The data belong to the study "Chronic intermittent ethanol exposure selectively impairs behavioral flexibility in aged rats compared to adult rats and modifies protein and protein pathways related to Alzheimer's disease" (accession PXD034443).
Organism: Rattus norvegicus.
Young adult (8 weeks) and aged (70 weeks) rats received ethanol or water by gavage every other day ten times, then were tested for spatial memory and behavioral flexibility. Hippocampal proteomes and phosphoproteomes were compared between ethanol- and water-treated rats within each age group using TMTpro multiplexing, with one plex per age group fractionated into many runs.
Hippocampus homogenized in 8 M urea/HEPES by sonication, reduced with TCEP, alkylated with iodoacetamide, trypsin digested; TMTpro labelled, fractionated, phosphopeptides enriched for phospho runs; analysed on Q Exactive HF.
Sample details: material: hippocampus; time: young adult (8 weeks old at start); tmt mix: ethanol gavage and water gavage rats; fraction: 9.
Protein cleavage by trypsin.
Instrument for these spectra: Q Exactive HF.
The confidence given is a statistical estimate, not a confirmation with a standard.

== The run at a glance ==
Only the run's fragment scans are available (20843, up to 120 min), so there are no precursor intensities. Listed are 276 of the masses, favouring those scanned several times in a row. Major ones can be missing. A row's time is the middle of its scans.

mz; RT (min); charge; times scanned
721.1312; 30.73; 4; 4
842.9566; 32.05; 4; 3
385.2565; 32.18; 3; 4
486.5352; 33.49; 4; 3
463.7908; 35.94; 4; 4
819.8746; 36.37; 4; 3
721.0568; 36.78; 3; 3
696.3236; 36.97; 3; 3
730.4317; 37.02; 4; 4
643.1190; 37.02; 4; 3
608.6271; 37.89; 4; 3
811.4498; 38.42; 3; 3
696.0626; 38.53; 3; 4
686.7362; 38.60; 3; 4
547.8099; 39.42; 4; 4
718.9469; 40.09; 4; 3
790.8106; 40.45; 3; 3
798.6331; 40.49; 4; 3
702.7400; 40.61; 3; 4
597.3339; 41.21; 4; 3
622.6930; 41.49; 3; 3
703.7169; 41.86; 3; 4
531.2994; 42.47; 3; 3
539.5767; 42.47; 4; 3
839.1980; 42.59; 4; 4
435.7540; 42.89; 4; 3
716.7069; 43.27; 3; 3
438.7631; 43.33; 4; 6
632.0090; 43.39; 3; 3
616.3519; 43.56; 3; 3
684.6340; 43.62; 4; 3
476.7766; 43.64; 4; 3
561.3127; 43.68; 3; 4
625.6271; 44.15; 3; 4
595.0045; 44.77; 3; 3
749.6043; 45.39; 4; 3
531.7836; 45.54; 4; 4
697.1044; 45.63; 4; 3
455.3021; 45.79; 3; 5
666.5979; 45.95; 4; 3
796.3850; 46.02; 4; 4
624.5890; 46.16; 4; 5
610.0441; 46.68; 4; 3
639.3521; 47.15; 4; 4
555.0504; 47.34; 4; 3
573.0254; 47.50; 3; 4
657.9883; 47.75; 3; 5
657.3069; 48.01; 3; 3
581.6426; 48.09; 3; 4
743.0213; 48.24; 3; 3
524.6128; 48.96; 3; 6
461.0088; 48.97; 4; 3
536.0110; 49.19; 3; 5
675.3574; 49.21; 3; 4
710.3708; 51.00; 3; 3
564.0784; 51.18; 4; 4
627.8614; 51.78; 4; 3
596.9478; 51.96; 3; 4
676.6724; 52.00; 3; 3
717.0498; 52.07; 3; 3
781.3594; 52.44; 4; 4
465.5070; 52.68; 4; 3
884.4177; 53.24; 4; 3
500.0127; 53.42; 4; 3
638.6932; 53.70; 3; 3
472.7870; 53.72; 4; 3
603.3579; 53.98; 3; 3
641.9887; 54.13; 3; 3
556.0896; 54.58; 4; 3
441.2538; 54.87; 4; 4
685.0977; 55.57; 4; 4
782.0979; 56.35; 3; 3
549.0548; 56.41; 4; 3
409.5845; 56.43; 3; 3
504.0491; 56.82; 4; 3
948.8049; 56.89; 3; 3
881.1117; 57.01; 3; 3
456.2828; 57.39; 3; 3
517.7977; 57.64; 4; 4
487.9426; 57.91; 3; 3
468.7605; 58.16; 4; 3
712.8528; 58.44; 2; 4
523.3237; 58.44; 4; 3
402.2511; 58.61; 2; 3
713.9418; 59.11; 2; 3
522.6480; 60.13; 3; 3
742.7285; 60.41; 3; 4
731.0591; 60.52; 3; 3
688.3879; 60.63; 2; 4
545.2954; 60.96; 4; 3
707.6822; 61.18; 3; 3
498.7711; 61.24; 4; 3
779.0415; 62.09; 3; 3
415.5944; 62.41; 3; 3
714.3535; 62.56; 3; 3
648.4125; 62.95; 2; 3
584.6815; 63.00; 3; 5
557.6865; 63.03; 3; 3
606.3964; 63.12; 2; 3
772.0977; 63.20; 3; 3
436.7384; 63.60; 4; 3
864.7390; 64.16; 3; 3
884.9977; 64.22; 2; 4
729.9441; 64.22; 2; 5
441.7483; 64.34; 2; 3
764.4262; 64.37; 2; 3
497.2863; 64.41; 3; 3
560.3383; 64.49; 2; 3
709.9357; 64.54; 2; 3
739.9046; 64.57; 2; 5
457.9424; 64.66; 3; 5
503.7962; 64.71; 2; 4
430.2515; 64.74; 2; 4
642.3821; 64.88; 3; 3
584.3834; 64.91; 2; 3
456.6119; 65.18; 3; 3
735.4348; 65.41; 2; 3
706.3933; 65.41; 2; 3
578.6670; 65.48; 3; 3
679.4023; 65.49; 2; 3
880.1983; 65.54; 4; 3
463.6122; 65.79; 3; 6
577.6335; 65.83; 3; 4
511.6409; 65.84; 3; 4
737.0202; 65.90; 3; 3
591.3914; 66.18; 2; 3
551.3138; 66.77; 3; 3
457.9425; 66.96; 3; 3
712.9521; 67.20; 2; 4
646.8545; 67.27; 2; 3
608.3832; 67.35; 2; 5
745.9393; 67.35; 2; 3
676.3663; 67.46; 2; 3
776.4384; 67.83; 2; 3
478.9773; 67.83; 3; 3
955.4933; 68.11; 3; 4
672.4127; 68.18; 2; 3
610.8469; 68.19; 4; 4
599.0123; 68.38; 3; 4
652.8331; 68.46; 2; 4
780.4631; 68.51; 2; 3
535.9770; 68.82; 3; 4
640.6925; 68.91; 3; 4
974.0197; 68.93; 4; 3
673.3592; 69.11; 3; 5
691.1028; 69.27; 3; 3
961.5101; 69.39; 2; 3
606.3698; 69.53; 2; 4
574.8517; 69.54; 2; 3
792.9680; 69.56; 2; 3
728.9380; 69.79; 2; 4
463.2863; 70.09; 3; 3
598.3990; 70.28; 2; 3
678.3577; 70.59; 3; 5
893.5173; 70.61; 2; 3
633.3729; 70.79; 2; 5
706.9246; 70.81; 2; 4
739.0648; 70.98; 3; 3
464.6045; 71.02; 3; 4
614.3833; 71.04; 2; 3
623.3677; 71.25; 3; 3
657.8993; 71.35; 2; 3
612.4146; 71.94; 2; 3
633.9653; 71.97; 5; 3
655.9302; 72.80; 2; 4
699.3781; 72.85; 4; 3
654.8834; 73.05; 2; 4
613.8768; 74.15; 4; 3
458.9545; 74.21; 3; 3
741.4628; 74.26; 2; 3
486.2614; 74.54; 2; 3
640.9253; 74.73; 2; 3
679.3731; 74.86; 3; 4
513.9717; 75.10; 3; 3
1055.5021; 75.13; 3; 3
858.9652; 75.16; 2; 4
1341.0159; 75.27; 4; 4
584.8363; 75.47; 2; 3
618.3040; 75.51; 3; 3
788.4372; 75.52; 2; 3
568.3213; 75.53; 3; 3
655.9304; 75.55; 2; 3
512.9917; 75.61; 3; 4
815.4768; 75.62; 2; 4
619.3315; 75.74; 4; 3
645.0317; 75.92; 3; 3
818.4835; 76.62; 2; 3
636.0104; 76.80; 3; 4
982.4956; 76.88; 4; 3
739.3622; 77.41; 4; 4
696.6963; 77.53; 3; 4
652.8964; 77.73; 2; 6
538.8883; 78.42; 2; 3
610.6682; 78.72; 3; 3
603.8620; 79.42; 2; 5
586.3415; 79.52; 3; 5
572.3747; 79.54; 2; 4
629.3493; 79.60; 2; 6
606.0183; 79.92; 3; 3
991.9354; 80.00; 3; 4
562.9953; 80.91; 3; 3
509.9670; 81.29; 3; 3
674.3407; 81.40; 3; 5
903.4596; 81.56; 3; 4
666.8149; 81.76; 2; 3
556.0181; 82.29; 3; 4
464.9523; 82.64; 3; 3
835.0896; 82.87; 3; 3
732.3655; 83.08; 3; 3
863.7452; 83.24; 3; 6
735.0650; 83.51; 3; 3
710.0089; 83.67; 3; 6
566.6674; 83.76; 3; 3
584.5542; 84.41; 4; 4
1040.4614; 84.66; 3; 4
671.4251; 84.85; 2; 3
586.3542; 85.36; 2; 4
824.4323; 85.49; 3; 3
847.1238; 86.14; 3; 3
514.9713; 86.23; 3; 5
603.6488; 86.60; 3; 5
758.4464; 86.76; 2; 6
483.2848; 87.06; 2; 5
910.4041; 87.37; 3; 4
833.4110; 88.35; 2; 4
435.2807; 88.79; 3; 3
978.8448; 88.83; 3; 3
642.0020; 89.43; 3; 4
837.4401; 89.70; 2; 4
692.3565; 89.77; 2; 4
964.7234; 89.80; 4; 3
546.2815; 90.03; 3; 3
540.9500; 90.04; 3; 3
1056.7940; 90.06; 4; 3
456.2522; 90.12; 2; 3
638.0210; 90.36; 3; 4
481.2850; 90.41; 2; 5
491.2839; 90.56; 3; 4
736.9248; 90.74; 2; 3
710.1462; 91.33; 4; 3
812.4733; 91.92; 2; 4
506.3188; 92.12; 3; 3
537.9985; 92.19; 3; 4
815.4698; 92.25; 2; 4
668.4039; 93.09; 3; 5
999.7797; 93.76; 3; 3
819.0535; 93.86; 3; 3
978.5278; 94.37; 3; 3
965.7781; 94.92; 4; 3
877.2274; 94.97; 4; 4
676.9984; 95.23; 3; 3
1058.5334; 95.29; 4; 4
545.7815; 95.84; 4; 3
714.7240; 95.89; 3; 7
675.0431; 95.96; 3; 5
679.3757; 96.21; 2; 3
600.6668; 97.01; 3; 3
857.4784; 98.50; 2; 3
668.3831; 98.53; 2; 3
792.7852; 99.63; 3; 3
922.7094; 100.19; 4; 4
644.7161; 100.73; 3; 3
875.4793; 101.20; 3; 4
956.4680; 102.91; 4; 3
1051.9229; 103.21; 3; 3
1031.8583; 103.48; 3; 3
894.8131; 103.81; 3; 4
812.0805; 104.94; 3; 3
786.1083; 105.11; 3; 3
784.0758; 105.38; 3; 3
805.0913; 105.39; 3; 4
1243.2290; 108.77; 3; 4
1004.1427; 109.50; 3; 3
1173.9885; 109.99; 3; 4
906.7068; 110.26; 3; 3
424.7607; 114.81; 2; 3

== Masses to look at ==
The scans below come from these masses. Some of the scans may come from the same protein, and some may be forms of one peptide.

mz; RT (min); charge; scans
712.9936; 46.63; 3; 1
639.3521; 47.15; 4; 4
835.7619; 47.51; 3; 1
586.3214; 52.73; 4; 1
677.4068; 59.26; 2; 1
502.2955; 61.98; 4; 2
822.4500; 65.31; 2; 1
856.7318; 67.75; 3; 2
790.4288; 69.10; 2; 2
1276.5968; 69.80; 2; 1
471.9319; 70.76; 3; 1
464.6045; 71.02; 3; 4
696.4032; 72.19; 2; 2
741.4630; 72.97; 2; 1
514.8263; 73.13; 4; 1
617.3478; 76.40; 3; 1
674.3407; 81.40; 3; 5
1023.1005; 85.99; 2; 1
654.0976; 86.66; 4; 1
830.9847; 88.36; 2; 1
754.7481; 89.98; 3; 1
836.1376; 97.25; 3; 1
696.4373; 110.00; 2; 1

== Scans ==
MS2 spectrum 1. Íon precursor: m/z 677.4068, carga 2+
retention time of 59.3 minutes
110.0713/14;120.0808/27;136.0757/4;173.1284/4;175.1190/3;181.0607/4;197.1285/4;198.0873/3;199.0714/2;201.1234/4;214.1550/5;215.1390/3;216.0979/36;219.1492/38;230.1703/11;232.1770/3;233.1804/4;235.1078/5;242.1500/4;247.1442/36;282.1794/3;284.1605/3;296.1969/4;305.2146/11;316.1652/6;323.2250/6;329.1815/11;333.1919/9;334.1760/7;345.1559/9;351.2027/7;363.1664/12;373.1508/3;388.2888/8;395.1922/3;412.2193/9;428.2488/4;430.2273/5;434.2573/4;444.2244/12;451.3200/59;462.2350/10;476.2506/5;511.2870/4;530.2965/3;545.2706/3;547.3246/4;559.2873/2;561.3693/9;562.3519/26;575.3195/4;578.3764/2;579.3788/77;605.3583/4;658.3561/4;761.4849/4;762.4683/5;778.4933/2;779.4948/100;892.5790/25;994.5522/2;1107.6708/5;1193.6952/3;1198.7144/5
Fragment annotation: 451.3200 is y1+, 579.3788 is y2+, 779.4948 is y4+, 892.5790 is y5+, 1107.6708 is y7+, 247.1442 is b2+, 334.1760 is b3+, 462.2350 is b4+, 575.3195 is b5+, 561.3693 is y2-H2O+, 562.3519 is y2-NH3+, 761.4849 is y4-H2O+, 762.4683 is y4-NH3+, 316.1652 is b3-H2O+, 444.2244 is b4-H2O+, 658.3561 is b6-H2O+, 219.1492 is a2+, 547.3246 is a5+, 173.1284 is internal TV-CO, 197.1285 is internal IT-H2O, 198.0873 is internal SQ-H2O, 201.1234 is internal TV, 214.1550 is internal QI-CO, 215.1390 is internal IT, 216.0979 is internal SQ, 235.1078 is internal FS, 242.1500 is internal QI, 329.1815 is internal SQI, 345.1559 is internal FSQ-H2O, 363.1664 is internal FSQ, 430.2273 is internal SQIT, 476.2506 is internal FSQI, 120.0808 is imm F, 305.2146 is whole tag
Possible peptides:
1. VFSQITVQK[TMTpro]: 0.99
Source protein: Epidermal growth factor receptor kinase substrate 8 (Eps8, F1M3L7)

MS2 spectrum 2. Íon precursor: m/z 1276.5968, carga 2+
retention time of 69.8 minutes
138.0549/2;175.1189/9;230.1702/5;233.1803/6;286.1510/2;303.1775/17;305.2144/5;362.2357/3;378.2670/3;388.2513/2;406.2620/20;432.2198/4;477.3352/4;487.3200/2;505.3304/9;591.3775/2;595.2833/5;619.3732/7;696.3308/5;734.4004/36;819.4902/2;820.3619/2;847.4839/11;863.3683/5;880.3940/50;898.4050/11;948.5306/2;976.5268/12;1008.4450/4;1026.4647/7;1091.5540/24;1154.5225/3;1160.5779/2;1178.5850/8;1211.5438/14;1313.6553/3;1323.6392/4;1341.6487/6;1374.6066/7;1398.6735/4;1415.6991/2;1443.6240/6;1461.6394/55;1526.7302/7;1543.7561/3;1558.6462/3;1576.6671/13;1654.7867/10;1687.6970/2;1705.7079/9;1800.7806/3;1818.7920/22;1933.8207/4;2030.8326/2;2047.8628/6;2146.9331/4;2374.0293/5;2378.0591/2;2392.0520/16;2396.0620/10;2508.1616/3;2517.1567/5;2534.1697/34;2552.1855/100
Fragment annotation: 175.1189 is y1+, 303.1775 is y2+, 432.2198 is y3+, 595.2833 is y4+, 696.3308 is y5+, 898.4050 is y6+, 1026.4647 is y7+, 1154.5225 is y8+, 1211.5438 is y9+, 1374.6066 is y10+, 1461.6394 is y11+, 1576.6671 is y12+, 1705.7079 is y13+, 1818.7920 is y14+, 1933.8207 is y15+, 2047.8628 is y16+, 2146.9331 is y17+, 406.2620 is b1+, 505.3304 is b2+, 619.3732 is b3+, 734.4004 is b4+, 847.4839 is b5+, 976.5268 is b6+, 1091.5540 is b7+, 1178.5850 is b8+, 1341.6487 is b9+, 1398.6735 is b10+, 1526.7302 is b11+, 1654.7867 is b12+, 2378.0591 is b17+, 286.1510 is y2-NH3+, 880.3940 is y6-H2O+, 1008.4450 is y7-H2O+, 1443.6240 is y11-H2O+, 1558.6462 is y12-H2O+, 1687.6970 is y13-H2O+, 1800.7806 is y14-H2O+, 2030.8326 is y16-NH3+, 487.3200 is b2-H2O+, 1160.5779 is b8-H2O+, 1323.6392 is b9-H2O+, 378.2670 is a1+, 477.3352 is a2+, 591.3775 is a3+, 819.4902 is a5+, 948.5306 is a6+, 1313.6553 is a9+, 2552.1855 is parent+, 305.2144 is whole tag
Possible peptides:
1. [TMTpro]-TVNDLEDSYGQQW[Oxidation]TYEQR: 0.90
Source protein: Sodium/potassium-transporting ATPase subunit alpha-3 (Atp1a3, P06687)

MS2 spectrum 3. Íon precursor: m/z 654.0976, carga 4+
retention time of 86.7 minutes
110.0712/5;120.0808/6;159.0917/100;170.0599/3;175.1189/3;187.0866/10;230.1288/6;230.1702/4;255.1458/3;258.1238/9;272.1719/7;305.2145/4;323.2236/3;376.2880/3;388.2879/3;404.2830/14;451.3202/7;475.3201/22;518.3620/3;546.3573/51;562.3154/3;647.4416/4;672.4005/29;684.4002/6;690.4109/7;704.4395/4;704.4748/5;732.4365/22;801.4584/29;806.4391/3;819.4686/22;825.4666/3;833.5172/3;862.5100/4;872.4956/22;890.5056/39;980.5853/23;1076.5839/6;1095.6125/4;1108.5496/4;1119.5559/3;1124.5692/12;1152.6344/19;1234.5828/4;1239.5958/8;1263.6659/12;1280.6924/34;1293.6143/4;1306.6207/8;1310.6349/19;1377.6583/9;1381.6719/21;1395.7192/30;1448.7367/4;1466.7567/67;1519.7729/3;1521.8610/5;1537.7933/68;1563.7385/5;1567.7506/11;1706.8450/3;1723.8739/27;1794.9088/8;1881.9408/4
Fragment annotation: 175.1189 is y1+, 272.1719 is y2+, 704.4748 is y3+, 833.5172 is y4+, 980.5853 is y5+, 1095.6125 is y6+, 1152.6344 is y7+, 1280.6924 is y8+, 1395.7192 is y9+, 1466.7567 is y10+, 1537.7933 is y11+, 1723.8739 is y12+, 1794.9088 is y13+, 1881.9408 is y14+, 404.2830 is b1+, 475.3201 is b2+, 546.3573 is b3+, 732.4365 is b4+, 819.4686 is b5+, 890.5056 is b6+, 1076.5839 is b7+, 255.1458 is y2-NH3+, 1263.6659 is y8-NH3+, 1448.7367 is y10-H2O+, 1519.7729 is y11-H2O+, 1706.8450 is y12-NH3+, 801.4584 is b5-H2O+, 872.4956 is b6-H2O+, 376.2880 is a1+, 518.3620 is a3+, 704.4395 is a4+, 862.5100 is a6+, 230.1288 is internal AW-CO, 258.1238 is internal AW, 120.0808 is imm F, 159.0917 is imm W, 305.2145 is whole tag
Possible peptides:
1. [TMTpro]-VAAWSAWAADQGDFEK[TMTpro]PR: 0.99
Source protein: Epidermal growth factor receptor kinase substrate 8 (Eps8, F1M3L7)

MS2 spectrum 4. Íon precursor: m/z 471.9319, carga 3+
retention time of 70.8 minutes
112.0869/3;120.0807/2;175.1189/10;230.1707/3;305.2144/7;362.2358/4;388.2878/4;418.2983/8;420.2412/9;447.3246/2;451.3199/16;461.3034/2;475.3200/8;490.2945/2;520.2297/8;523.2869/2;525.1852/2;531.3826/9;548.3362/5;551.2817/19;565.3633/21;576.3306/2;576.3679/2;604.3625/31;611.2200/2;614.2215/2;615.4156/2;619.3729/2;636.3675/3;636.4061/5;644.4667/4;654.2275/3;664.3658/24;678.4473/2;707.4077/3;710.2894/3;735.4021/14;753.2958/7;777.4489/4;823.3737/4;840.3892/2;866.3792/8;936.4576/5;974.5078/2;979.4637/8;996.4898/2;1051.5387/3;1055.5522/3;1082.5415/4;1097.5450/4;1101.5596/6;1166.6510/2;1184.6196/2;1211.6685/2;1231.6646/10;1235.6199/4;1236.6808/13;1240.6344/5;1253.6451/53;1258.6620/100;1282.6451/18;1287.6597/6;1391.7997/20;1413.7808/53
Fragment annotation: 175.1189 is y1+, 520.2297 is y4+, 996.4898 is y8+, 418.2983 is b1+, 531.3826 is b2+, 644.4667 is b3+, 654.2275 is y5-NH3+, 753.2958 is y6-NH3+, 866.3792 is y7-NH3+, 979.4637 is y8-NH3+, 1413.7808 is parent+, 112.0869 is imm R-NH3, 305.2144 is whole tag
Possible peptides:
1. [TMTpro]-LIIVEGC[Carbamidomethyl]QR and a sodium ion in place of a proton (+21.982 Da), position not fixed by the fragments: 0.40
Source protein: Sodium/potassium-transporting ATPase subunit alpha-3 (Atp1a3, P06687) (or a close relative), if the peptide is right

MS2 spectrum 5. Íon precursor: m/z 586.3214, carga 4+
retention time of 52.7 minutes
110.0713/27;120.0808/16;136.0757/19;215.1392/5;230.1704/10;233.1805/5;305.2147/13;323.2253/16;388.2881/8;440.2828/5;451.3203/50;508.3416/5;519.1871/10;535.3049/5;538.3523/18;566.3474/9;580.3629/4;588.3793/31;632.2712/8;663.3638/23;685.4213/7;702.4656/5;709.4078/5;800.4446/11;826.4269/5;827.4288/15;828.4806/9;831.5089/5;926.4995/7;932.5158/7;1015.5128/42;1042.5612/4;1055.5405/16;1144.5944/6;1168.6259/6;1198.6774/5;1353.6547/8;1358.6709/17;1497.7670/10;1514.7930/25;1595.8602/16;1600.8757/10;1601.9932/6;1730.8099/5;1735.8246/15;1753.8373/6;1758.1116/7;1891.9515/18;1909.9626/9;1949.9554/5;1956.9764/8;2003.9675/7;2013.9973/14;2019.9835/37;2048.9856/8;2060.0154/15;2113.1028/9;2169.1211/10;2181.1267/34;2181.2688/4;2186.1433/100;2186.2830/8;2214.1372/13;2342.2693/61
Fragment annotation: -
Possible peptides: no confident match

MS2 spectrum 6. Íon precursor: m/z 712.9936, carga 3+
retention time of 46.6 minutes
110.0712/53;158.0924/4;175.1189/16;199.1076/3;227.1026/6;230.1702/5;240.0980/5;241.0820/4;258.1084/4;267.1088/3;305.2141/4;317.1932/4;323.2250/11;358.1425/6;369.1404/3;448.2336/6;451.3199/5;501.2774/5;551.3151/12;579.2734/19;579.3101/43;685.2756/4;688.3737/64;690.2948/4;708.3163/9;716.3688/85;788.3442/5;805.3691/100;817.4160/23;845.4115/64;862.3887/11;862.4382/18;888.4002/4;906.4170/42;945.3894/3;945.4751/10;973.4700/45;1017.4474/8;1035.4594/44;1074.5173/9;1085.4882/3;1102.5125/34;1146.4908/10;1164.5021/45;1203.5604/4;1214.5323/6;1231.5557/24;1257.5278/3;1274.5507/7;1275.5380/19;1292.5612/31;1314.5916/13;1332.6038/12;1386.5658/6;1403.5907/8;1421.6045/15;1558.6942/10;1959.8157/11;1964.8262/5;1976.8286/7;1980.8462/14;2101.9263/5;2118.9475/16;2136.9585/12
Fragment annotation: 175.1189 is y1+, 317.1932 is y3+, 448.2336 is y4+, 579.2734 is y5+, 708.3163 is y6+, 805.3691 is y7+, 906.4170 is y8+, 1035.4594 is y9+, 1164.5021 is y10+, 1292.5612 is y11+, 1421.6045 is y12+, 579.3101 is b2+, 716.3688 is b3+, 845.4115 is b4+, 973.4700 is b5+, 1102.5125 is b6+, 1231.5557 is b7+, 1332.6038 is b8+, 1558.6942 is b10+, 158.0924 is y1-NH3+, 788.3442 is y7-NH3+, 888.4002 is y8-H2O+, 1017.4474 is y9-H2O+, 1146.4908 is y10-H2O+, 1274.5507 is y11-H2O+, 1275.5380 is y11-NH3+, 1403.5907 is y12-H2O+, 1085.4882 is b6-NH3+, 1214.5323 is b7-NH3+, 1314.5916 is b8-H2O+, 551.3151 is a2+, 688.3737 is a3+, 817.4160 is a4+, 945.4751 is a5+, 1074.5173 is a6+, 1203.5604 is a7+, 2136.9585 is parent+, 199.1076 is internal TP, 227.1026 is internal PE, 240.0980 is internal EQ-H2O, 258.1084 is internal EQ, 267.1088 is internal HE, 358.1425 is internal PEM, 110.0712 is imm H, 305.2141 is whole tag
Possible peptides:
1. [TMTpro]-Q[Ammonia-loss]YHEQEETPEMMAAR: 0.75
Source protein: Epidermal growth factor receptor kinase substrate 8 (Eps8, F1M3L7), if the peptide is right

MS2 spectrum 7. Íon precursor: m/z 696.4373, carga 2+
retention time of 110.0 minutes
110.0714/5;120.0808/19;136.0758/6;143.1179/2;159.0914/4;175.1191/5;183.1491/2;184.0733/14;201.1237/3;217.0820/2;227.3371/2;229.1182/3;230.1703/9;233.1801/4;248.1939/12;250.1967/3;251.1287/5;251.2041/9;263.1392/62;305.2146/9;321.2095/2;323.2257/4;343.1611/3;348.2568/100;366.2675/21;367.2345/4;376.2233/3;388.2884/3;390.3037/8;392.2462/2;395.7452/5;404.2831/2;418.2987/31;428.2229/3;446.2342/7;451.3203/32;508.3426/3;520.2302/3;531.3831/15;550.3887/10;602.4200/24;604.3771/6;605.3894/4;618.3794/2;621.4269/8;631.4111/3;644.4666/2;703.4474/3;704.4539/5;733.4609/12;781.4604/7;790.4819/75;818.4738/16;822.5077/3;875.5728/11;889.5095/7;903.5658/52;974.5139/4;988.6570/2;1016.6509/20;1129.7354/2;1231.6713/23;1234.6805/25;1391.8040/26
Fragment annotation: 263.1392 is y2+, 376.2233 is y3+, 418.2987 is b1+, 531.3831 is b2+, 602.4200 is b3+, 733.4609 is b4+, 790.4819 is b5+, 903.5658 is b6+, 1016.6509 is b7+, 1129.7354 is b8+, 390.3037 is a1+, 875.5728 is a6+, 988.6570 is a7+, 120.0808 is imm F, 305.2146 is whole tag
Possible peptides:
1. [TMTpro]-IIAMGLLLPF: 0.99
Source protein: Formin 2 (Fmn2, A0A8I6AUE2)

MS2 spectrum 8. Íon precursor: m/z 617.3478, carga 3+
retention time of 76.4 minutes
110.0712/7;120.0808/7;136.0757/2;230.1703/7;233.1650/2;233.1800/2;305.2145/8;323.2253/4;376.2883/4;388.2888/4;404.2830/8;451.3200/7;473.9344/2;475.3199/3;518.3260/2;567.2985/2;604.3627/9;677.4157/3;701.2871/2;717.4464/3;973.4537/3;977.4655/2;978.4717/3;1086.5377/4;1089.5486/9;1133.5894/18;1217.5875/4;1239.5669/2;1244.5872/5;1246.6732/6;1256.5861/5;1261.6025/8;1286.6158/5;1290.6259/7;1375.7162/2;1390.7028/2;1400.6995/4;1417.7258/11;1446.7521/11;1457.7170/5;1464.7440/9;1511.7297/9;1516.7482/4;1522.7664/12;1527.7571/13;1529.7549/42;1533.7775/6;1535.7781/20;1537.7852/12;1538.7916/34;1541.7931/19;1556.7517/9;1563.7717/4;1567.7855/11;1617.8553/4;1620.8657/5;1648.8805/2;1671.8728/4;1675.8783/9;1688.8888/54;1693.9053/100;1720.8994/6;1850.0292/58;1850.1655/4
Fragment annotation: -
Possible peptides: no peptide assigned

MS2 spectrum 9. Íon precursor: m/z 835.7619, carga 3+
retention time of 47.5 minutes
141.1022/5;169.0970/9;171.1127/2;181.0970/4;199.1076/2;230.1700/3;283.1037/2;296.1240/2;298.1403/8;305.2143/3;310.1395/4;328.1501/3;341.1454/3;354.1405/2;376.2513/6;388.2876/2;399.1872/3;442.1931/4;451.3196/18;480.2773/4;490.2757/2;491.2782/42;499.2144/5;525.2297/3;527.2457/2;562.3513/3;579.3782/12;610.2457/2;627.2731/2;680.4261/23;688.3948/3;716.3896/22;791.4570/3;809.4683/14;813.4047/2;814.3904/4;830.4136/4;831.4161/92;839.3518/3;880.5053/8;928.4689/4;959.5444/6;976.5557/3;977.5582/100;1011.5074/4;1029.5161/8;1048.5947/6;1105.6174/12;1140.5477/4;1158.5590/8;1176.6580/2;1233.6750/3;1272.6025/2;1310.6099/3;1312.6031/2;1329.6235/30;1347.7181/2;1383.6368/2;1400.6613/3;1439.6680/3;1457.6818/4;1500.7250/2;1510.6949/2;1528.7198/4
Fragment annotation: 451.3196 is y1+, 579.3782 is y2+, 680.4261 is y3+, 809.4683 is y4+, 880.5053 is y5+, 977.5582 is y6+, 1048.5947 is y7+, 1105.6174 is y8+, 1176.6580 is y9+, 1233.6750 is y10+, 1347.7181 is y11+, 376.2513 is b1+, 491.2782 is b2+, 716.3896 is b4+, 831.4161 is b5+, 928.4689 is b6+, 1029.5161 is b7+, 1158.5590 is b8+, 1272.6025 is b9+, 1329.6235 is b10+, 1400.6613 is b11+, 1457.6818 is b12+, 1528.7198 is b13+, 562.3513 is y2-NH3+, 791.4570 is y4-H2O+, 959.5444 is y6-H2O+, 480.2773 is y6-H2O++, 813.4047 is b5-H2O+, 814.3904 is b5-NH3+, 1011.5074 is b7-H2O+, 1140.5477 is b8-H2O+, 1312.6031 is b10-NH3+, 1383.6368 is b11-NH3+, 1439.6680 is b12-H2O+, 1510.6949 is b13-H2O+, 688.3948 is a4+, 1500.7250 is a13+, 141.1022 is internal AP-CO, 169.0970 is internal AP, 171.1127 is internal PT-CO, 181.0970 is internal PT-H2O, 199.1076 is internal PT, 298.1403 is internal PAE, 310.1395 is internal PTE-H2O, 328.1501 is internal PTE, 341.1454 is internal DPQ, 399.1872 is internal PAET, 442.1931 is internal QDPT, 499.2144 is internal PTENG, 527.2457 is internal PAETQ, 305.2143 is whole tag
Possible peptides:
1. [TMTpro]-ADPQDPTENGAGAPAETQK[TMTpro]: 0.99
Source protein: Fatty acid 2-hydroxylase (Fa2h, Q2LAM0)

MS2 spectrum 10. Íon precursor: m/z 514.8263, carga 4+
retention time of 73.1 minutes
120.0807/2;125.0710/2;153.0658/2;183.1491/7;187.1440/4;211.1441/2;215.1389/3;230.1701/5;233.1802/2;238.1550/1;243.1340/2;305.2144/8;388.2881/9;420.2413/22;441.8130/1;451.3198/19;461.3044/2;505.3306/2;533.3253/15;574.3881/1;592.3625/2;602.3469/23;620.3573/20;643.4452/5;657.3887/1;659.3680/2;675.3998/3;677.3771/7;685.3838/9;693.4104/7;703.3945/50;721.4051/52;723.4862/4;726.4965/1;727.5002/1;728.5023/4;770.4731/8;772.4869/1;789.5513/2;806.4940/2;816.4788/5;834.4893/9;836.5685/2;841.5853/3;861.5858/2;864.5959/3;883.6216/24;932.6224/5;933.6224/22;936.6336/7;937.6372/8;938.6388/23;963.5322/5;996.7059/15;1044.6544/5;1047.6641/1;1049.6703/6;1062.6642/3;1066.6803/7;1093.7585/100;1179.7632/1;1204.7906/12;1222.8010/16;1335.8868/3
Fragment annotation: 451.3198 is y1+, 883.6216 is y2+, 996.7059 is y3+, 1093.7585 is y4+, 1222.8010 is y5+, 1335.8868 is y6+, 420.2413 is b1+, 533.3253 is b2+, 620.3573 is b3+, 721.4051 is b4+, 834.4893 is b5+, 963.5322 is b6+, 1204.7906 is y5-H2O+, 602.3469 is b3-H2O+, 703.3945 is b4-H2O+, 816.4788 is b5-H2O+, 505.3306 is a2+, 592.3625 is a3+, 693.4104 is a4+, 806.4940 is a5+, 183.1491 is internal PL-CO, 187.1440 is internal TI-CO, 211.1441 is internal PL, 215.1389 is internal TI, 243.1340 is internal IE, 643.4452 is internal PLK[TMTpro], 772.4869 is internal EPLK[TMTpro], 305.2144 is whole tag
Possible peptides:
1. [TMTpro]-DLSTIEPLK[TMTpro]K[TMTpro]: 0.99
Source protein: Acidic leucine-rich nuclear phosphoprotein 32 family member A (Anp32a, P49911)

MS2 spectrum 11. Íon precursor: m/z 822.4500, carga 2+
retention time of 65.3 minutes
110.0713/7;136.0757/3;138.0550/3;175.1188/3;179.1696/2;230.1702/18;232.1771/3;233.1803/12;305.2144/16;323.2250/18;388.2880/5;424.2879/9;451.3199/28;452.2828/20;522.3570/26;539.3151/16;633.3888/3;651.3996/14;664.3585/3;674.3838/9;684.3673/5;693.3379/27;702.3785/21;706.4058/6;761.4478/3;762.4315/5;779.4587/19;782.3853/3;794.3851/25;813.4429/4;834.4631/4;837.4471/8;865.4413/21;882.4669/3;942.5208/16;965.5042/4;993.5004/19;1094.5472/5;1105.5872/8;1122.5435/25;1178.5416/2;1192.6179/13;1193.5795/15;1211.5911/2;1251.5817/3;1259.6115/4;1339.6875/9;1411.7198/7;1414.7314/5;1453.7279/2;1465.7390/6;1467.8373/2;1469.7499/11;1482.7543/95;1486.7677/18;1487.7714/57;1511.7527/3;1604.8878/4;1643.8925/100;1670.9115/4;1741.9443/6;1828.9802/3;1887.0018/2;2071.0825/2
Fragment annotation: 451.3199 is y1+, 522.3570 is y2+, 651.3996 is y3+, 779.4587 is y4+, 942.5208 is y5+, 1105.5872 is y6+, 1192.6179 is y7+, 452.2828 is b1+, 539.3151 is b2+, 702.3785 is b3+, 865.4413 is b4+, 993.5004 is b5+, 1122.5435 is b6+, 1193.5795 is b7+, 633.3888 is y3-H2O+, 761.4478 is y4-H2O+, 762.4315 is y4-NH3+, 684.3673 is b3-H2O+, 424.2879 is a1+, 674.3838 is a3+, 837.4471 is a4+, 965.5042 is a5+, 1094.5472 is a6+, 813.4429 is parent-H2O++, 1643.8925 is parent+, 136.0757 is imm Y, 305.2144 is whole tag
Possible peptides:
1. [TMTpro]-FSYYQEAK[TMTpro]: 0.99
Source protein: Sodium/potassium-transporting ATPase subunit alpha-3 (Atp1a3, P06687) (or a close relative)

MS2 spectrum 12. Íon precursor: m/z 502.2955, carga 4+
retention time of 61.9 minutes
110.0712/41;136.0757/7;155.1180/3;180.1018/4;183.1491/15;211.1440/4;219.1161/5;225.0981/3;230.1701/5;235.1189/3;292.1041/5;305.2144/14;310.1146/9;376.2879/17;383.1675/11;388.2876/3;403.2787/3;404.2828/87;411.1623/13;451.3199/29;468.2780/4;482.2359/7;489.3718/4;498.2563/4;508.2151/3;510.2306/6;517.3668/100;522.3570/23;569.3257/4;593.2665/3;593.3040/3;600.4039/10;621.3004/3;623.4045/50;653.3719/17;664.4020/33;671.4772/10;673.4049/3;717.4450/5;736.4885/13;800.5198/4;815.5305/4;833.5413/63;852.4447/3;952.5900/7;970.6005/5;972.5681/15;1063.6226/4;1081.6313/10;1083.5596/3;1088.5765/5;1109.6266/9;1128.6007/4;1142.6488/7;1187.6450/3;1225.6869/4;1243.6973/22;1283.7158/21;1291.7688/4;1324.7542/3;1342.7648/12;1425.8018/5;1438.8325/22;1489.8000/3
Fragment annotation: 451.3199 is y1+, 522.3570 is y2+, 623.4045 is y3+, 736.4885 is y4+, 833.5413 is y5+, 970.6005 is y6+, 1142.6488 is y8+, 1243.6973 is y9+, 1342.7648 is y10+, 1489.8000 is y11+, 404.2828 is b1+, 517.3668 is b2+, 664.4020 is b3+, 815.5305 is y5-H2O+, 952.5900 is y6-H2O+, 1225.6869 is y9-H2O+, 1324.7542 is y10-H2O+, 1425.8018 is y11-CH4SO+, 600.4039 is b3-CH4SO+, 800.5198 is b5-CH4SO+, 972.5681 is b7-CH4SO+, 1109.6266 is b8-CH4SO+, 376.2879 is a1+, 489.3718 is a2+, 183.1491 is internal PI-CO, 211.1440 is internal PI, 235.1189 is internal HP, 310.1146 is internal GDH, 411.1623 is internal TGDH, 110.0712 is imm H, 305.2144 is whole tag
Possible peptides:
1. [TMTpro]-VIM[Oxidation]VTGDHPITAK[TMTpro]: 0.99
Source protein: Sodium/potassium-transporting ATPase subunit alpha-3 (Atp1a3, P06687) (or a close relative)

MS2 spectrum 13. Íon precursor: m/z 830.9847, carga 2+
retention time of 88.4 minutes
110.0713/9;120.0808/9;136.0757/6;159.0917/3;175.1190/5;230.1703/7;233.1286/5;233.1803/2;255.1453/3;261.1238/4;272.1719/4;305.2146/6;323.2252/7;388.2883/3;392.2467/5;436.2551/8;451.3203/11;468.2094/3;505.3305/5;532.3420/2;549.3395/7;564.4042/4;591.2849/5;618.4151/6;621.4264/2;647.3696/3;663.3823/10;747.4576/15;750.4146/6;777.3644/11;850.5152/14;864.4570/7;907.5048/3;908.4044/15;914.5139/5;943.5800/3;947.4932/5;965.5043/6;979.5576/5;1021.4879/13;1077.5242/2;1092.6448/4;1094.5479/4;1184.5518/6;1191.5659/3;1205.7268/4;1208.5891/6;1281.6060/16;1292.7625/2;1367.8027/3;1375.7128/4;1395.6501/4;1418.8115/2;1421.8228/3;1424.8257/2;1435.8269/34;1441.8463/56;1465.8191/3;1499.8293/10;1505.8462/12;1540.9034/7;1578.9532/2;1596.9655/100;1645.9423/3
Fragment annotation: 175.1190 is y1+, 272.1719 is y2+, 914.5139 is y8+, 392.2467 is b1+, 505.3305 is b2+, 618.4151 is b3+, 747.4576 is b4+, 943.5800 is b6+, 255.1453 is y2-NH3+, 850.5152 is y8-CH4SO+, 979.5576 is y9-CH4SO+, 1092.6448 is y10-CH4SO+, 1205.7268 is y11-CH4SO+, 305.2146 is whole tag
Possible peptides:
1. [TMTpro]-SLIEPVSM[Oxidation]IVPR: 0.90
Source protein: Coronin (Coro2a, A0A0G2QC56)

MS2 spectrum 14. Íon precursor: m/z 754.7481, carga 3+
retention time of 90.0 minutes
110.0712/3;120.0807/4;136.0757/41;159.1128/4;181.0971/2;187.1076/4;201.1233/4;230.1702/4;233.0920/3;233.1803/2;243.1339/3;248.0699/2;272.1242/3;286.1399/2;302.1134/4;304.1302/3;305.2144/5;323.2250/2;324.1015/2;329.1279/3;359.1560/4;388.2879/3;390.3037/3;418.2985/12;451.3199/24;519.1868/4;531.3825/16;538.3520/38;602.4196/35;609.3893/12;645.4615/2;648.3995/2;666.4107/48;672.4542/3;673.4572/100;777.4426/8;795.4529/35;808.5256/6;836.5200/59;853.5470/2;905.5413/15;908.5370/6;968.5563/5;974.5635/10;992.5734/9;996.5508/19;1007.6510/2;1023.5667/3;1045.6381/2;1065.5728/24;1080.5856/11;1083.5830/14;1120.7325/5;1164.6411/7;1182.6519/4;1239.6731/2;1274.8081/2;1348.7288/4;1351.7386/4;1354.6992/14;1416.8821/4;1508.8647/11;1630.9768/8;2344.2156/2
Fragment annotation: 451.3199 is y1+, 538.3520 is y2+, 609.3893 is y3+, 666.4107 is y4+, 795.4529 is y5+, 908.5370 is y6+, 1023.5667 is y7+, 1080.5856 is y8+, 418.2985 is b1+, 531.3825 is b2+, 602.4196 is b3+, 673.4572 is b4+, 836.5200 is b5+, 996.5508 is b6+, 1083.5830 is b7+, 1182.6519 is b8+, 1239.6731 is b9+, 1354.6992 is b10+, 648.3995 is y4-H2O+, 777.4426 is y5-H2O+, 1065.5728 is b7-H2O+, 1164.6411 is b8-H2O+, 390.3037 is a1+, 645.4615 is a4+, 808.5256 is a5+, 968.5563 is a6+, 159.1128 is internal SV-CO, 187.1076 is internal SV, 243.1339 is internal IE, 248.0699 is internal C[Carbamidomethyl]S, 272.1242 is internal VGD, 286.1399 is internal GDI, 324.1015 is internal YC[Carbamidomethyl], 359.1560 is internal SVGD, 136.0757 is imm Y, 305.2144 is whole tag
Possible peptides:
1. [TMTpro]-LIAAYC[Carbamidomethyl]SVGDIEGASK[TMTpro]: 0.99
Source protein: Leucine-rich PPR motif-containing protein, mitochondrial (Lrpprc, Q5SGE0)

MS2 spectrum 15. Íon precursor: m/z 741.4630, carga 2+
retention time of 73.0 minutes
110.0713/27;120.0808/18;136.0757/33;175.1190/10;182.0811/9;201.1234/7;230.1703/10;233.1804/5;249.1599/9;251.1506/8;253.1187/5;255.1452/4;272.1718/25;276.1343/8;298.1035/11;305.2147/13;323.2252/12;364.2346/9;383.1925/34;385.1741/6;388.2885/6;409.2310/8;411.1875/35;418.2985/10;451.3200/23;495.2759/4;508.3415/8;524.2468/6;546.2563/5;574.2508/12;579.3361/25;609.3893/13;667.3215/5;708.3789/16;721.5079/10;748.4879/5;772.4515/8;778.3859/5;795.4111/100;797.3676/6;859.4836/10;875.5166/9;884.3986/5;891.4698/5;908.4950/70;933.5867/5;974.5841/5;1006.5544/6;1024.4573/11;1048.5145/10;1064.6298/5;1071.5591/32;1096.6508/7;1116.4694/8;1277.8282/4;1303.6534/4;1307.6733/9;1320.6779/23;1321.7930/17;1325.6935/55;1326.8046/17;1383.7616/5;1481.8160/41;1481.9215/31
Fragment annotation: 451.3200 is y1+, 508.3415 is y2+, 1064.6298 is y8+, 418.2985 is b1+, 875.5166 is b6+, 974.5841 is b7+, 1481.9215 is parent+, 305.2147 is whole tag
Possible peptides:
1. [TMTpro]-LASGLEVGK[TMTpro]: 0.55
Source protein: Sodium/potassium-transporting ATPase subunit alpha-3 (Atp1a3, P06687), if the peptide is right

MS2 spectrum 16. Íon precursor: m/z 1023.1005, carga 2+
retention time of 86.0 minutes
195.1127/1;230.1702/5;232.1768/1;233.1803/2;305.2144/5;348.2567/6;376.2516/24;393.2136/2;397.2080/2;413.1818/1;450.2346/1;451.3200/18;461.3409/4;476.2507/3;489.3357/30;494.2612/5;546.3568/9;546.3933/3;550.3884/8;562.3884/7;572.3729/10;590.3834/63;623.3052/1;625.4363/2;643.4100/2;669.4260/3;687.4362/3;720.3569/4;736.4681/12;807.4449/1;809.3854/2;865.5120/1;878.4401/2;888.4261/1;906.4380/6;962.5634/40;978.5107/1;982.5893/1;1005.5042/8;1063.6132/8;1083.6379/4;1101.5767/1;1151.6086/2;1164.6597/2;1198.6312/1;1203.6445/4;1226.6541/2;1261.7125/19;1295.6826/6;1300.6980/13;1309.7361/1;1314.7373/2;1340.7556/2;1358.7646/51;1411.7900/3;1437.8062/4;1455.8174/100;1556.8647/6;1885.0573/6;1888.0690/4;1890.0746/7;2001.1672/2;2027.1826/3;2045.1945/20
Fragment annotation: 451.3200 is y1+, 550.3884 is y2+, 736.4681 is y3+, 865.5120 is y4+, 962.5634 is y5+, 1063.6132 is y6+, 1164.6597 is y7+, 1261.7125 is y8+, 1358.7646 is y9+, 1455.8174 is y10+, 1556.8647 is y11+, 376.2516 is b1+, 489.3357 is b2+, 590.3834 is b3+, 687.4362 is b4+, 982.5893 is b7+, 1083.6379 is b8+, 1309.7361 is b10+, 1340.7556 is y9-H2O+, 1437.8062 is y10-H2O+, 572.3729 is b3-H2O+, 669.4260 is b4-H2O+, 348.2567 is a1+, 461.3409 is a2+, 562.3884 is a3+, 2045.1945 is parent+, 195.1127 is internal PP, 393.2136 is internal TPPP, 397.2080 is internal PPTT, 413.1818 is internal PEW, 494.2612 is internal PPPTT, 623.3052 is internal PPTTPE, 305.2144 is whole tag
Possible peptides:
1. [TMTpro]-ALTPPPTTPEWVK[TMTpro]: 0.99
Source protein: Sodium/potassium-transporting ATPase subunit alpha-3 (Atp1a3, P06687) (or a close relative)

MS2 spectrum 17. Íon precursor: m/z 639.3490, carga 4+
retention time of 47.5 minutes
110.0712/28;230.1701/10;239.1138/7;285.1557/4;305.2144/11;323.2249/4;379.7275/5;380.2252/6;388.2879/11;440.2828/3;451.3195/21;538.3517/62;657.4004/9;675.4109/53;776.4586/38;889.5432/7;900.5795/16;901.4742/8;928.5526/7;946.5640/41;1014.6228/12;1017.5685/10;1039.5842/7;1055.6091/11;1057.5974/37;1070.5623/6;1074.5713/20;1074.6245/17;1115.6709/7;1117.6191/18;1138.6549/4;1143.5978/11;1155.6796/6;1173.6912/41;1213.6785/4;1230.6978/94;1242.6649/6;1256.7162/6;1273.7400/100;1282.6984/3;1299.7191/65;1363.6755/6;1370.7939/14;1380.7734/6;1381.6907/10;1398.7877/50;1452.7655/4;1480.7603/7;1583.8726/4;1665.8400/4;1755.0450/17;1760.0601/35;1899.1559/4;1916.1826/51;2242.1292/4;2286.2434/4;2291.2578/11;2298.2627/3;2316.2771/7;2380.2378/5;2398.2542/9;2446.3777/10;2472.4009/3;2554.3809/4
Fragment annotation: 451.3195 is y1+, 538.3517 is y2+, 675.4109 is y3+, 776.4586 is y4+, 889.5432 is y5+, 946.5640 is y6+, 1074.6245 is y7+, 1173.6912 is y8+, 900.5795 is b2+, 1014.6228 is b3+, 1115.6709 is b4+, 1230.6978 is b5+, 1381.6907 is b6+, 1480.7603 is b7+, 1665.8400 is b9+, 657.4004 is y3-H2O+, 379.7275 is y4-H2O++, 928.5526 is y6-H2O+, 1057.5974 is y7-NH3+, 1155.6796 is y8-H2O+, 1213.6785 is b5-NH3+, 1363.6755 is b6-H2O+, 1452.7655 is a7+, 2554.3809 is parent+, 239.1138 is internal TH, 285.1557 is internal VQG, 110.0712 is imm H, 305.2144 is whole tag
Possible peptides:
1. [TMTpro]-K[TMTpro]YNTDC[Trioxidation]VQGLTHSK[TMTpro]: 0.90
Source protein: Sodium/potassium-transporting ATPase subunit alpha-3 (Atp1a3, P06687)

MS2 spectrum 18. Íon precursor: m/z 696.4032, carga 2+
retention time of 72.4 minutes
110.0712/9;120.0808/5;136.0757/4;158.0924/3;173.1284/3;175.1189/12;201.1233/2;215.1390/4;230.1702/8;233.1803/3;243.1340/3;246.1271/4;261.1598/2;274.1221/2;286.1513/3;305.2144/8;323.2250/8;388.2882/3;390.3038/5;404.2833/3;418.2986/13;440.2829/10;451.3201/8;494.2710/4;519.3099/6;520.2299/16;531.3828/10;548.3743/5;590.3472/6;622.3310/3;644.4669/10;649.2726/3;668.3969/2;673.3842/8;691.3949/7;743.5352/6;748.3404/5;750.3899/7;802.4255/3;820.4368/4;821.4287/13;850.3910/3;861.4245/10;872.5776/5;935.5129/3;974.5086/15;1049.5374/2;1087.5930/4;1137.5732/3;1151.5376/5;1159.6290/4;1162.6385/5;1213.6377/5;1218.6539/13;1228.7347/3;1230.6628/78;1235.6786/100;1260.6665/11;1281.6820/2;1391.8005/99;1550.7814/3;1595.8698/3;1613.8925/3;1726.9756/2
Fragment annotation: 175.1189 is y1+, 520.2299 is y4+, 649.2726 is y5+, 748.3404 is y6+, 861.4245 is y7+, 974.5086 is y8+, 418.2986 is b1+, 531.3828 is b2+, 644.4669 is b3+, 743.5352 is b4+, 872.5776 is b5+, 158.0924 is y1-NH3+, 286.1513 is y2-NH3+, 390.3038 is a1+, 1391.8005 is parent+, 305.2144 is whole tag
Possible peptides:
1. [TMTpro]-LIIVEGC[Carbamidomethyl]QR: 0.99
Source protein: Sodium/potassium-transporting ATPase subunit alpha-3 (Atp1a3, P06687) (or a close relative)
Looks chimeric with: [TMTpro]-VDATEESDLAQQYGVR (3+), giving 494.2710 is y4+, 519.3099 is b2+, 590.3472 is b3+, 622.3310 is y5+, 691.3949 is b4+, 750.3899 is y6+, 820.4368 is b5+, 821.4287 is y7+, 1049.5374 is y9+, 1151.5376 is b8+

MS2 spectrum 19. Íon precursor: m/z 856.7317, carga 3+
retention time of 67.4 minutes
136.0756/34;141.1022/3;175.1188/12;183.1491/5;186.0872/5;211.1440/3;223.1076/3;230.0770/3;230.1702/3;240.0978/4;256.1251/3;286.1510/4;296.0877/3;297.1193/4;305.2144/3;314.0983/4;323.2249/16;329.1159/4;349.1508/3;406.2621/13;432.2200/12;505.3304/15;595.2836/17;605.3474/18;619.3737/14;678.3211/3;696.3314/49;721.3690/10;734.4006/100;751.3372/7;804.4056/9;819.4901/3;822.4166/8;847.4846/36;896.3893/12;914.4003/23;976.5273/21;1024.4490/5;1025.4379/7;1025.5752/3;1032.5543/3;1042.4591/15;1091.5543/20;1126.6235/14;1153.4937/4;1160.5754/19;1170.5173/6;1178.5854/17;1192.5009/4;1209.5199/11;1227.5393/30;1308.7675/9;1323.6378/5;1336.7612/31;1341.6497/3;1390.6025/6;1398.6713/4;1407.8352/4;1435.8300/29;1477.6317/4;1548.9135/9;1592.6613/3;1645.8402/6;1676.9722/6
Compared with scan 2, this peptide measures about 15.99 Da heavier. The peaks in common include that scan's b7+, b8+, b9+, b10+, y1+, y3+, y4+ and y5+. Moved by the same mass: scan 2's y6+ to 914.4003, y7+ to 1042.4591, y8+ to 1170.5173, y9+ to 1227.5393, y10+ to 1390.6025.
Fragment annotation: 175.1188 is y1+, 432.2200 is y3+, 595.2836 is y4+, 696.3314 is y5+, 914.4003 is y6+, 1042.4591 is y7+, 1170.5173 is y8+, 1227.5393 is y9+, 1390.6025 is y10+, 1477.6317 is y11+, 1592.6613 is y12+, 406.2621 is b1+, 505.3304 is b2+, 619.3737 is b3+, 734.4006 is b4+, 847.4846 is b5+, 976.5273 is b6+, 1091.5543 is b7+, 1178.5854 is b8+, 1341.6497 is b9+, 1398.6713 is b10+, 286.1510 is y2-NH3+, 678.3211 is y5-H2O+, 896.3893 is y6-H2O+, 1024.4490 is y7-H2O+, 1025.4379 is y7-NH3+, 1153.4937 is y8-NH3+, 1209.5199 is y9-H2O+, 1160.5754 is b8-H2O+, 1323.6378 is b9-H2O+, 819.4901 is a5+, 186.0872 is internal GQ, 230.0770 is internal ND, 349.1508 is internal YGQ, 136.0756 is imm Y, 305.2144 is whole tag
Possible peptides:
1. [TMTpro]-TVNDLEDSYGQQW[Dioxidation]TYEQR: 0.90
Source protein: Sodium/potassium-transporting ATPase subunit alpha-3 (Atp1a3, P06687)

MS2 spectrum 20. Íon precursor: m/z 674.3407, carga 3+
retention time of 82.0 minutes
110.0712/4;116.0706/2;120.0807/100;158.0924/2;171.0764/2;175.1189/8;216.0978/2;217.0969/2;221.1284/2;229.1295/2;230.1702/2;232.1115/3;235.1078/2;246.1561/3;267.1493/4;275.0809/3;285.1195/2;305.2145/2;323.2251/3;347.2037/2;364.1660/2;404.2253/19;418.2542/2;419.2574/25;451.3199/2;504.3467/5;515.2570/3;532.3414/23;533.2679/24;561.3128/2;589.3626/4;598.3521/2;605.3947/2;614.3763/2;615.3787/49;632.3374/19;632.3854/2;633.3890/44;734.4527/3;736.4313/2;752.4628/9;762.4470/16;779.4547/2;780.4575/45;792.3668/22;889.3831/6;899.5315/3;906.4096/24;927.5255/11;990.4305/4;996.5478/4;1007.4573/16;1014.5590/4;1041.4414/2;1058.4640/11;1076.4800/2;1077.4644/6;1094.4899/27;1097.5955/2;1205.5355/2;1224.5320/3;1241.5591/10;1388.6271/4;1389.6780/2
Fragment annotation: 175.1189 is y1+, 246.1561 is y2+, 347.2037 is y3+, 404.2253 is y4+, 533.2679 is y5+, 632.3374 is y6+, 792.3668 is y7+, 906.4096 is y8+, 1007.4573 is y9+, 1094.4899 is y10+, 1241.5591 is y11+, 1388.6271 is y12+, 419.2574 is b1+, 532.3414 is b2+, 633.3890 is b3+, 780.4575 is b4+, 927.5255 is b5+, 1014.5590 is b6+, 1389.6780 is b9+, 158.0924 is y1-NH3+, 229.1295 is y2-NH3+, 515.2570 is y5-H2O+, 889.3831 is y8-NH3+, 990.4305 is y9-NH3+, 1076.4800 is y10-H2O+, 1077.4644 is y10-NH3+, 1224.5320 is y11-NH3+, 615.3787 is b3-H2O+, 762.4470 is b4-H2O+, 996.5478 is b6-H2O+, 1097.5955 is b7-H2O+, 504.3467 is a2+, 605.3947 is a3+, 752.4628 is a4+, 899.5315 is a5+, 216.0978 is internal TN, 217.0969 is internal FS-H2O, 235.1078 is internal FS, 275.0809 is internal NC[Carbamidomethyl], 120.0807 is imm F, 305.2145 is whole tag
Possible peptides:
1. [TMTpro]-NITFFSTNC[Carbamidomethyl]VEGTAR: 0.99
Source protein: Sodium/potassium-transporting ATPase subunit alpha-3 (Atp1a3, P06687)

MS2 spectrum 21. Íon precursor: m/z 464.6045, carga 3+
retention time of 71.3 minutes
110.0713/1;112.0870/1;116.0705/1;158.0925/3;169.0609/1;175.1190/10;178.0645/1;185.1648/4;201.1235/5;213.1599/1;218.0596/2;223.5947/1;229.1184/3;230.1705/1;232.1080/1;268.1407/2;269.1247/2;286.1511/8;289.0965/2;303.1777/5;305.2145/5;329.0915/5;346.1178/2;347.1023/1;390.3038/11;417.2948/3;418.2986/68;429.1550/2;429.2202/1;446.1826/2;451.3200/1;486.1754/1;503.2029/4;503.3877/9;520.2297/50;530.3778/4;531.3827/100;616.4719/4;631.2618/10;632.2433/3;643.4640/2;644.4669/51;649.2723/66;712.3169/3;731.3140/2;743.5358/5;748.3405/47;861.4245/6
Same neutral mass as scan 18, in a different charge state. Recurring here: that scan's b2+, b3+, b4+, y1+, y4+, y5+, y6+ and y7+.
Fragment annotation: 175.1190 is y1+, 303.1777 is y2+, 232.1080 is y3++, 520.2297 is y4+, 649.2723 is y5+, 748.3405 is y6+, 861.4245 is y7+, 418.2986 is b1+, 531.3827 is b2+, 644.4669 is b3+, 743.5358 is b4+, 158.0925 is y1-NH3+, 286.1511 is y2-NH3+, 446.1826 is y3-NH3+, 223.5947 is y3-NH3++, 503.2029 is y4-NH3+, 631.2618 is y5-H2O+, 632.2433 is y5-NH3+, 731.3140 is y6-NH3+, 390.3038 is a1+, 503.3877 is a2+, 616.4719 is a3+, 185.1648 is internal IV-CO, 201.1235 is internal VE-CO, 213.1599 is internal IV, 218.0596 is internal GC[Carbamidomethyl], 229.1184 is internal VE, 289.0965 is internal C[Carbamidomethyl]Q, 329.0915 is internal EGC[Carbamidomethyl]-H2O, 346.1178 is internal GC[Carbamidomethyl]Q, 347.1023 is internal EGC[Carbamidomethyl], 112.0870 is imm R-NH3, 305.2145 is whole tag
Possible peptides:
1. [TMTpro]-LIIVEGC[Carbamidomethyl]QR: 0.99
Source protein: Sodium/potassium-transporting ATPase subunit alpha-3 (Atp1a3, P06687) (or a close relative)

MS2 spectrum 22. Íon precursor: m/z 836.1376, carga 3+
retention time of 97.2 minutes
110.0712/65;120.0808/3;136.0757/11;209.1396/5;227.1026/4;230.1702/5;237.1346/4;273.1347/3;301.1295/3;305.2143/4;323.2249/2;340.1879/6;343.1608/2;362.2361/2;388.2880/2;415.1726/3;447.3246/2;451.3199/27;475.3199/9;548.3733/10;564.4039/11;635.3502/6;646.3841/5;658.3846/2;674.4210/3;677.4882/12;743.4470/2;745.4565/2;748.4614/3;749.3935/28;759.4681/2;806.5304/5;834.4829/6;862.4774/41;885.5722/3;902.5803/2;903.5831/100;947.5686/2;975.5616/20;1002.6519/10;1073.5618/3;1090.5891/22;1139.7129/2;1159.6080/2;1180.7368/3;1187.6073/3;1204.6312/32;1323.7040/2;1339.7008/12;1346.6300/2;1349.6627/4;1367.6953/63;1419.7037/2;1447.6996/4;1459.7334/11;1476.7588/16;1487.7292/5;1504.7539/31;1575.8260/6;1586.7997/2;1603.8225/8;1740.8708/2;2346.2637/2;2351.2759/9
Fragment annotation: 451.3199 is y1+, 564.4039 is y2+, 677.4882 is y3+, 806.5304 is y4+, 903.5831 is y5+, 1002.6519 is y6+, 1139.7129 is y7+, 362.2361 is b1+, 475.3199 is b2+, 635.3502 is b3+, 749.3935 is b4+, 862.4774 is b5+, 975.5616 is b6+, 1090.5891 is b7+, 1204.6312 is b8+, 1367.6953 is b9+, 1504.7539 is b10+, 1603.8225 is b11+, 885.5722 is y5-H2O+, 1073.5618 is b7-NH3+, 1187.6073 is b8-NH3+, 1487.7292 is b10-NH3+, 1586.7997 is b11-NH3+, 447.3246 is a2+, 834.4829 is a5+, 947.5686 is a6+, 1339.7008 is a9+, 1476.7588 is a10+, 1575.8260 is a11+, 209.1396 is internal HV-CO, 227.1026 is internal PE, 237.1346 is internal HV, 273.1347 is internal YH-CO, 301.1295 is internal YH, 340.1879 is internal PEL, 343.1608 is internal LDN, 415.1726 is internal NYH, 110.0712 is imm H, 136.0757 is imm Y, 305.2143 is whole tag
Possible peptides:
1. [TMTpro]-GIC[Carbamidomethyl]NLLDNYHVPELIK[TMTpro]: 0.99
Source protein: Leucine-rich PPR motif-containing protein, mitochondrial (Lrpprc, Q5SGE0)

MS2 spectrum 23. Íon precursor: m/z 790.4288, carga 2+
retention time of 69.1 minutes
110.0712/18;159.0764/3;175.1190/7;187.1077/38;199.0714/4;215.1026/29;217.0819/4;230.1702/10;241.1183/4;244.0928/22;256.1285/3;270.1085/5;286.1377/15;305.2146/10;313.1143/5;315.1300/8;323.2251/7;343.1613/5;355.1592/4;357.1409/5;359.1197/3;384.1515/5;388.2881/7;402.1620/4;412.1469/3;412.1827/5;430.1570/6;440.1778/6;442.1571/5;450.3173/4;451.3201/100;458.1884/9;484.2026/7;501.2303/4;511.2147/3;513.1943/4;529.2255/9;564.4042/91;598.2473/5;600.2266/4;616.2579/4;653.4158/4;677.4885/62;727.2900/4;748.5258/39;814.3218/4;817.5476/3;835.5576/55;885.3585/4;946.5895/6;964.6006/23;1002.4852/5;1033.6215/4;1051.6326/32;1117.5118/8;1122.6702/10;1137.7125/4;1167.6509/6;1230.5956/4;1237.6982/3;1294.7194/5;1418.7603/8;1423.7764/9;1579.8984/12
Fragment annotation: 451.3201 is y1+, 564.4042 is y2+, 677.4885 is y3+, 748.5258 is y4+, 835.5576 is y5+, 964.6006 is y6+, 1051.6326 is y7+, 1122.6702 is y8+, 1237.6982 is y9+, 1294.7194 is y10+, 215.1026 is b2+, 286.1377 is b3+, 343.1613 is b4+, 458.1884 is b5+, 529.2255 is b6+, 616.2579 is b7+, 817.5476 is y5-H2O+, 946.5895 is y6-H2O+, 1033.6215 is y7-H2O+, 440.1778 is b5-H2O+, 511.2147 is b6-H2O+, 598.2473 is b7-H2O+, 727.2900 is b8-H2O+, 814.3218 is b9-H2O+, 885.3585 is b10-H2O+, 187.1077 is a2+, 501.2303 is a6+, 159.0764 is internal AS, 199.0714 is internal SE-H2O, 217.0819 is internal SE, 244.0928 is internal AGD, 315.1300 is internal AGDA, 305.2146 is whole tag
Possible peptides:
1. DVAGDASESALLK[TMTpro]: 0.99
Source protein: Sodium/potassium-transporting ATPase subunit alpha-3 (Atp1a3, P06687)

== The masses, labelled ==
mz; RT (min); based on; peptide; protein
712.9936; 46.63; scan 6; [TMTpro]-Q[Ammonia-loss]YHEQEETPEMMAAR (uncertain); Eps8, if the peptide is right
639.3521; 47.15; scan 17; [TMTpro]-K[TMTpro]YNTDC[Trioxidation]VQGLTHSK[TMTpro]; Atp1a3
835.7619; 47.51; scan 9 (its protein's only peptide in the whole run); [TMTpro]-ADPQDPTENGAGAPAETQK[TMTpro]; Fa2h (rests on one peptide)
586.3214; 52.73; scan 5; unassigned; -
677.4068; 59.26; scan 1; VFSQITVQK[TMTpro]; Eps8
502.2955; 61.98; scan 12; [TMTpro]-VIM[Oxidation]VTGDHPITAK[TMTpro]; Atp1a3 (or a close relative)
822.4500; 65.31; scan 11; [TMTpro]-FSYYQEAK[TMTpro]; Atp1a3 (or a close relative)
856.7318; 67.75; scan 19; [TMTpro]-TVNDLEDSYGQQW[Dioxidation]TYEQR; Atp1a3
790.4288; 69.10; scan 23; DVAGDASESALLK[TMTpro]; Atp1a3
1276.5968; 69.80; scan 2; [TMTpro]-TVNDLEDSYGQQW[Oxidation]TYEQR; Atp1a3
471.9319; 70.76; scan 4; [TMTpro]-LIIVEGC[Carbamidomethyl]QR with a sodium ion in place of a proton (+21.982 Da); the site is not settled (only a guess); Atp1a3 (or a close relative), if the peptide is right
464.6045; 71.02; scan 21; [TMTpro]-LIIVEGC[Carbamidomethyl]QR; Atp1a3 (or a close relative)
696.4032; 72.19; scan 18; [TMTpro]-LIIVEGC[Carbamidomethyl]QR; Atp1a3 (or a close relative)
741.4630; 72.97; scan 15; [TMTpro]-LASGLEVGK[TMTpro] (uncertain); Atp1a3, if the peptide is right
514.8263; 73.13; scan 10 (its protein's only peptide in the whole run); [TMTpro]-DLSTIEPLK[TMTpro]K[TMTpro]; Anp32a (rests on one peptide)
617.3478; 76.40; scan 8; unassigned; -
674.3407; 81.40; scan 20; [TMTpro]-NITFFSTNC[Carbamidomethyl]VEGTAR; Atp1a3
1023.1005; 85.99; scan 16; [TMTpro]-ALTPPPTTPEWVK[TMTpro]; Atp1a3 (or a close relative)
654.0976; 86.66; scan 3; [TMTpro]-VAAWSAWAADQGDFEK[TMTpro]PR; Eps8
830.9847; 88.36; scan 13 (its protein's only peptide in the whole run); [TMTpro]-SLIEPVSM[Oxidation]IVPR; Coro2a (rests on one peptide)
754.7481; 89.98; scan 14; [TMTpro]-LIAAYC[Carbamidomethyl]SVGDIEGASK[TMTpro]; Lrpprc
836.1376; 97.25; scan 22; [TMTpro]-GIC[Carbamidomethyl]NLLDNYHVPELIK[TMTpro]; Lrpprc
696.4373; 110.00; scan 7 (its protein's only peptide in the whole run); [TMTpro]-IIAMGLLLPF; Fmn2 (rests on one peptide)

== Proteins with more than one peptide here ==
- Scans 1 and 3: 2 peptides of Epidermal growth factor receptor kinase substrate 8 (Eps8, F1M3L7). These scans cover residues 233-250 and 773-781 of its 822 residues. Scan 6 may belong here too.
- Scans 2, 11, 12, 16, 17, 18, 19, 20, 21 and 23: 8 peptides of Sodium/potassium-transporting ATPase subunit alpha-3 (Atp1a3, P06687). These scans cover residues 44-57, 69-81, 136-143, 231-245, 436-448, 603-615, 689-697 and 884-901 of its 1013 residues. 4 of the peptides could also come from a close relative. Scans 4 and 15 may belong here too.
- Scans 14 and 22: 2 peptides of Leucine-rich PPR motif-containing protein, mitochondrial (Lrpprc, Q5SGE0). These scans cover residues 202-217 and 624-639 of its 1392 residues.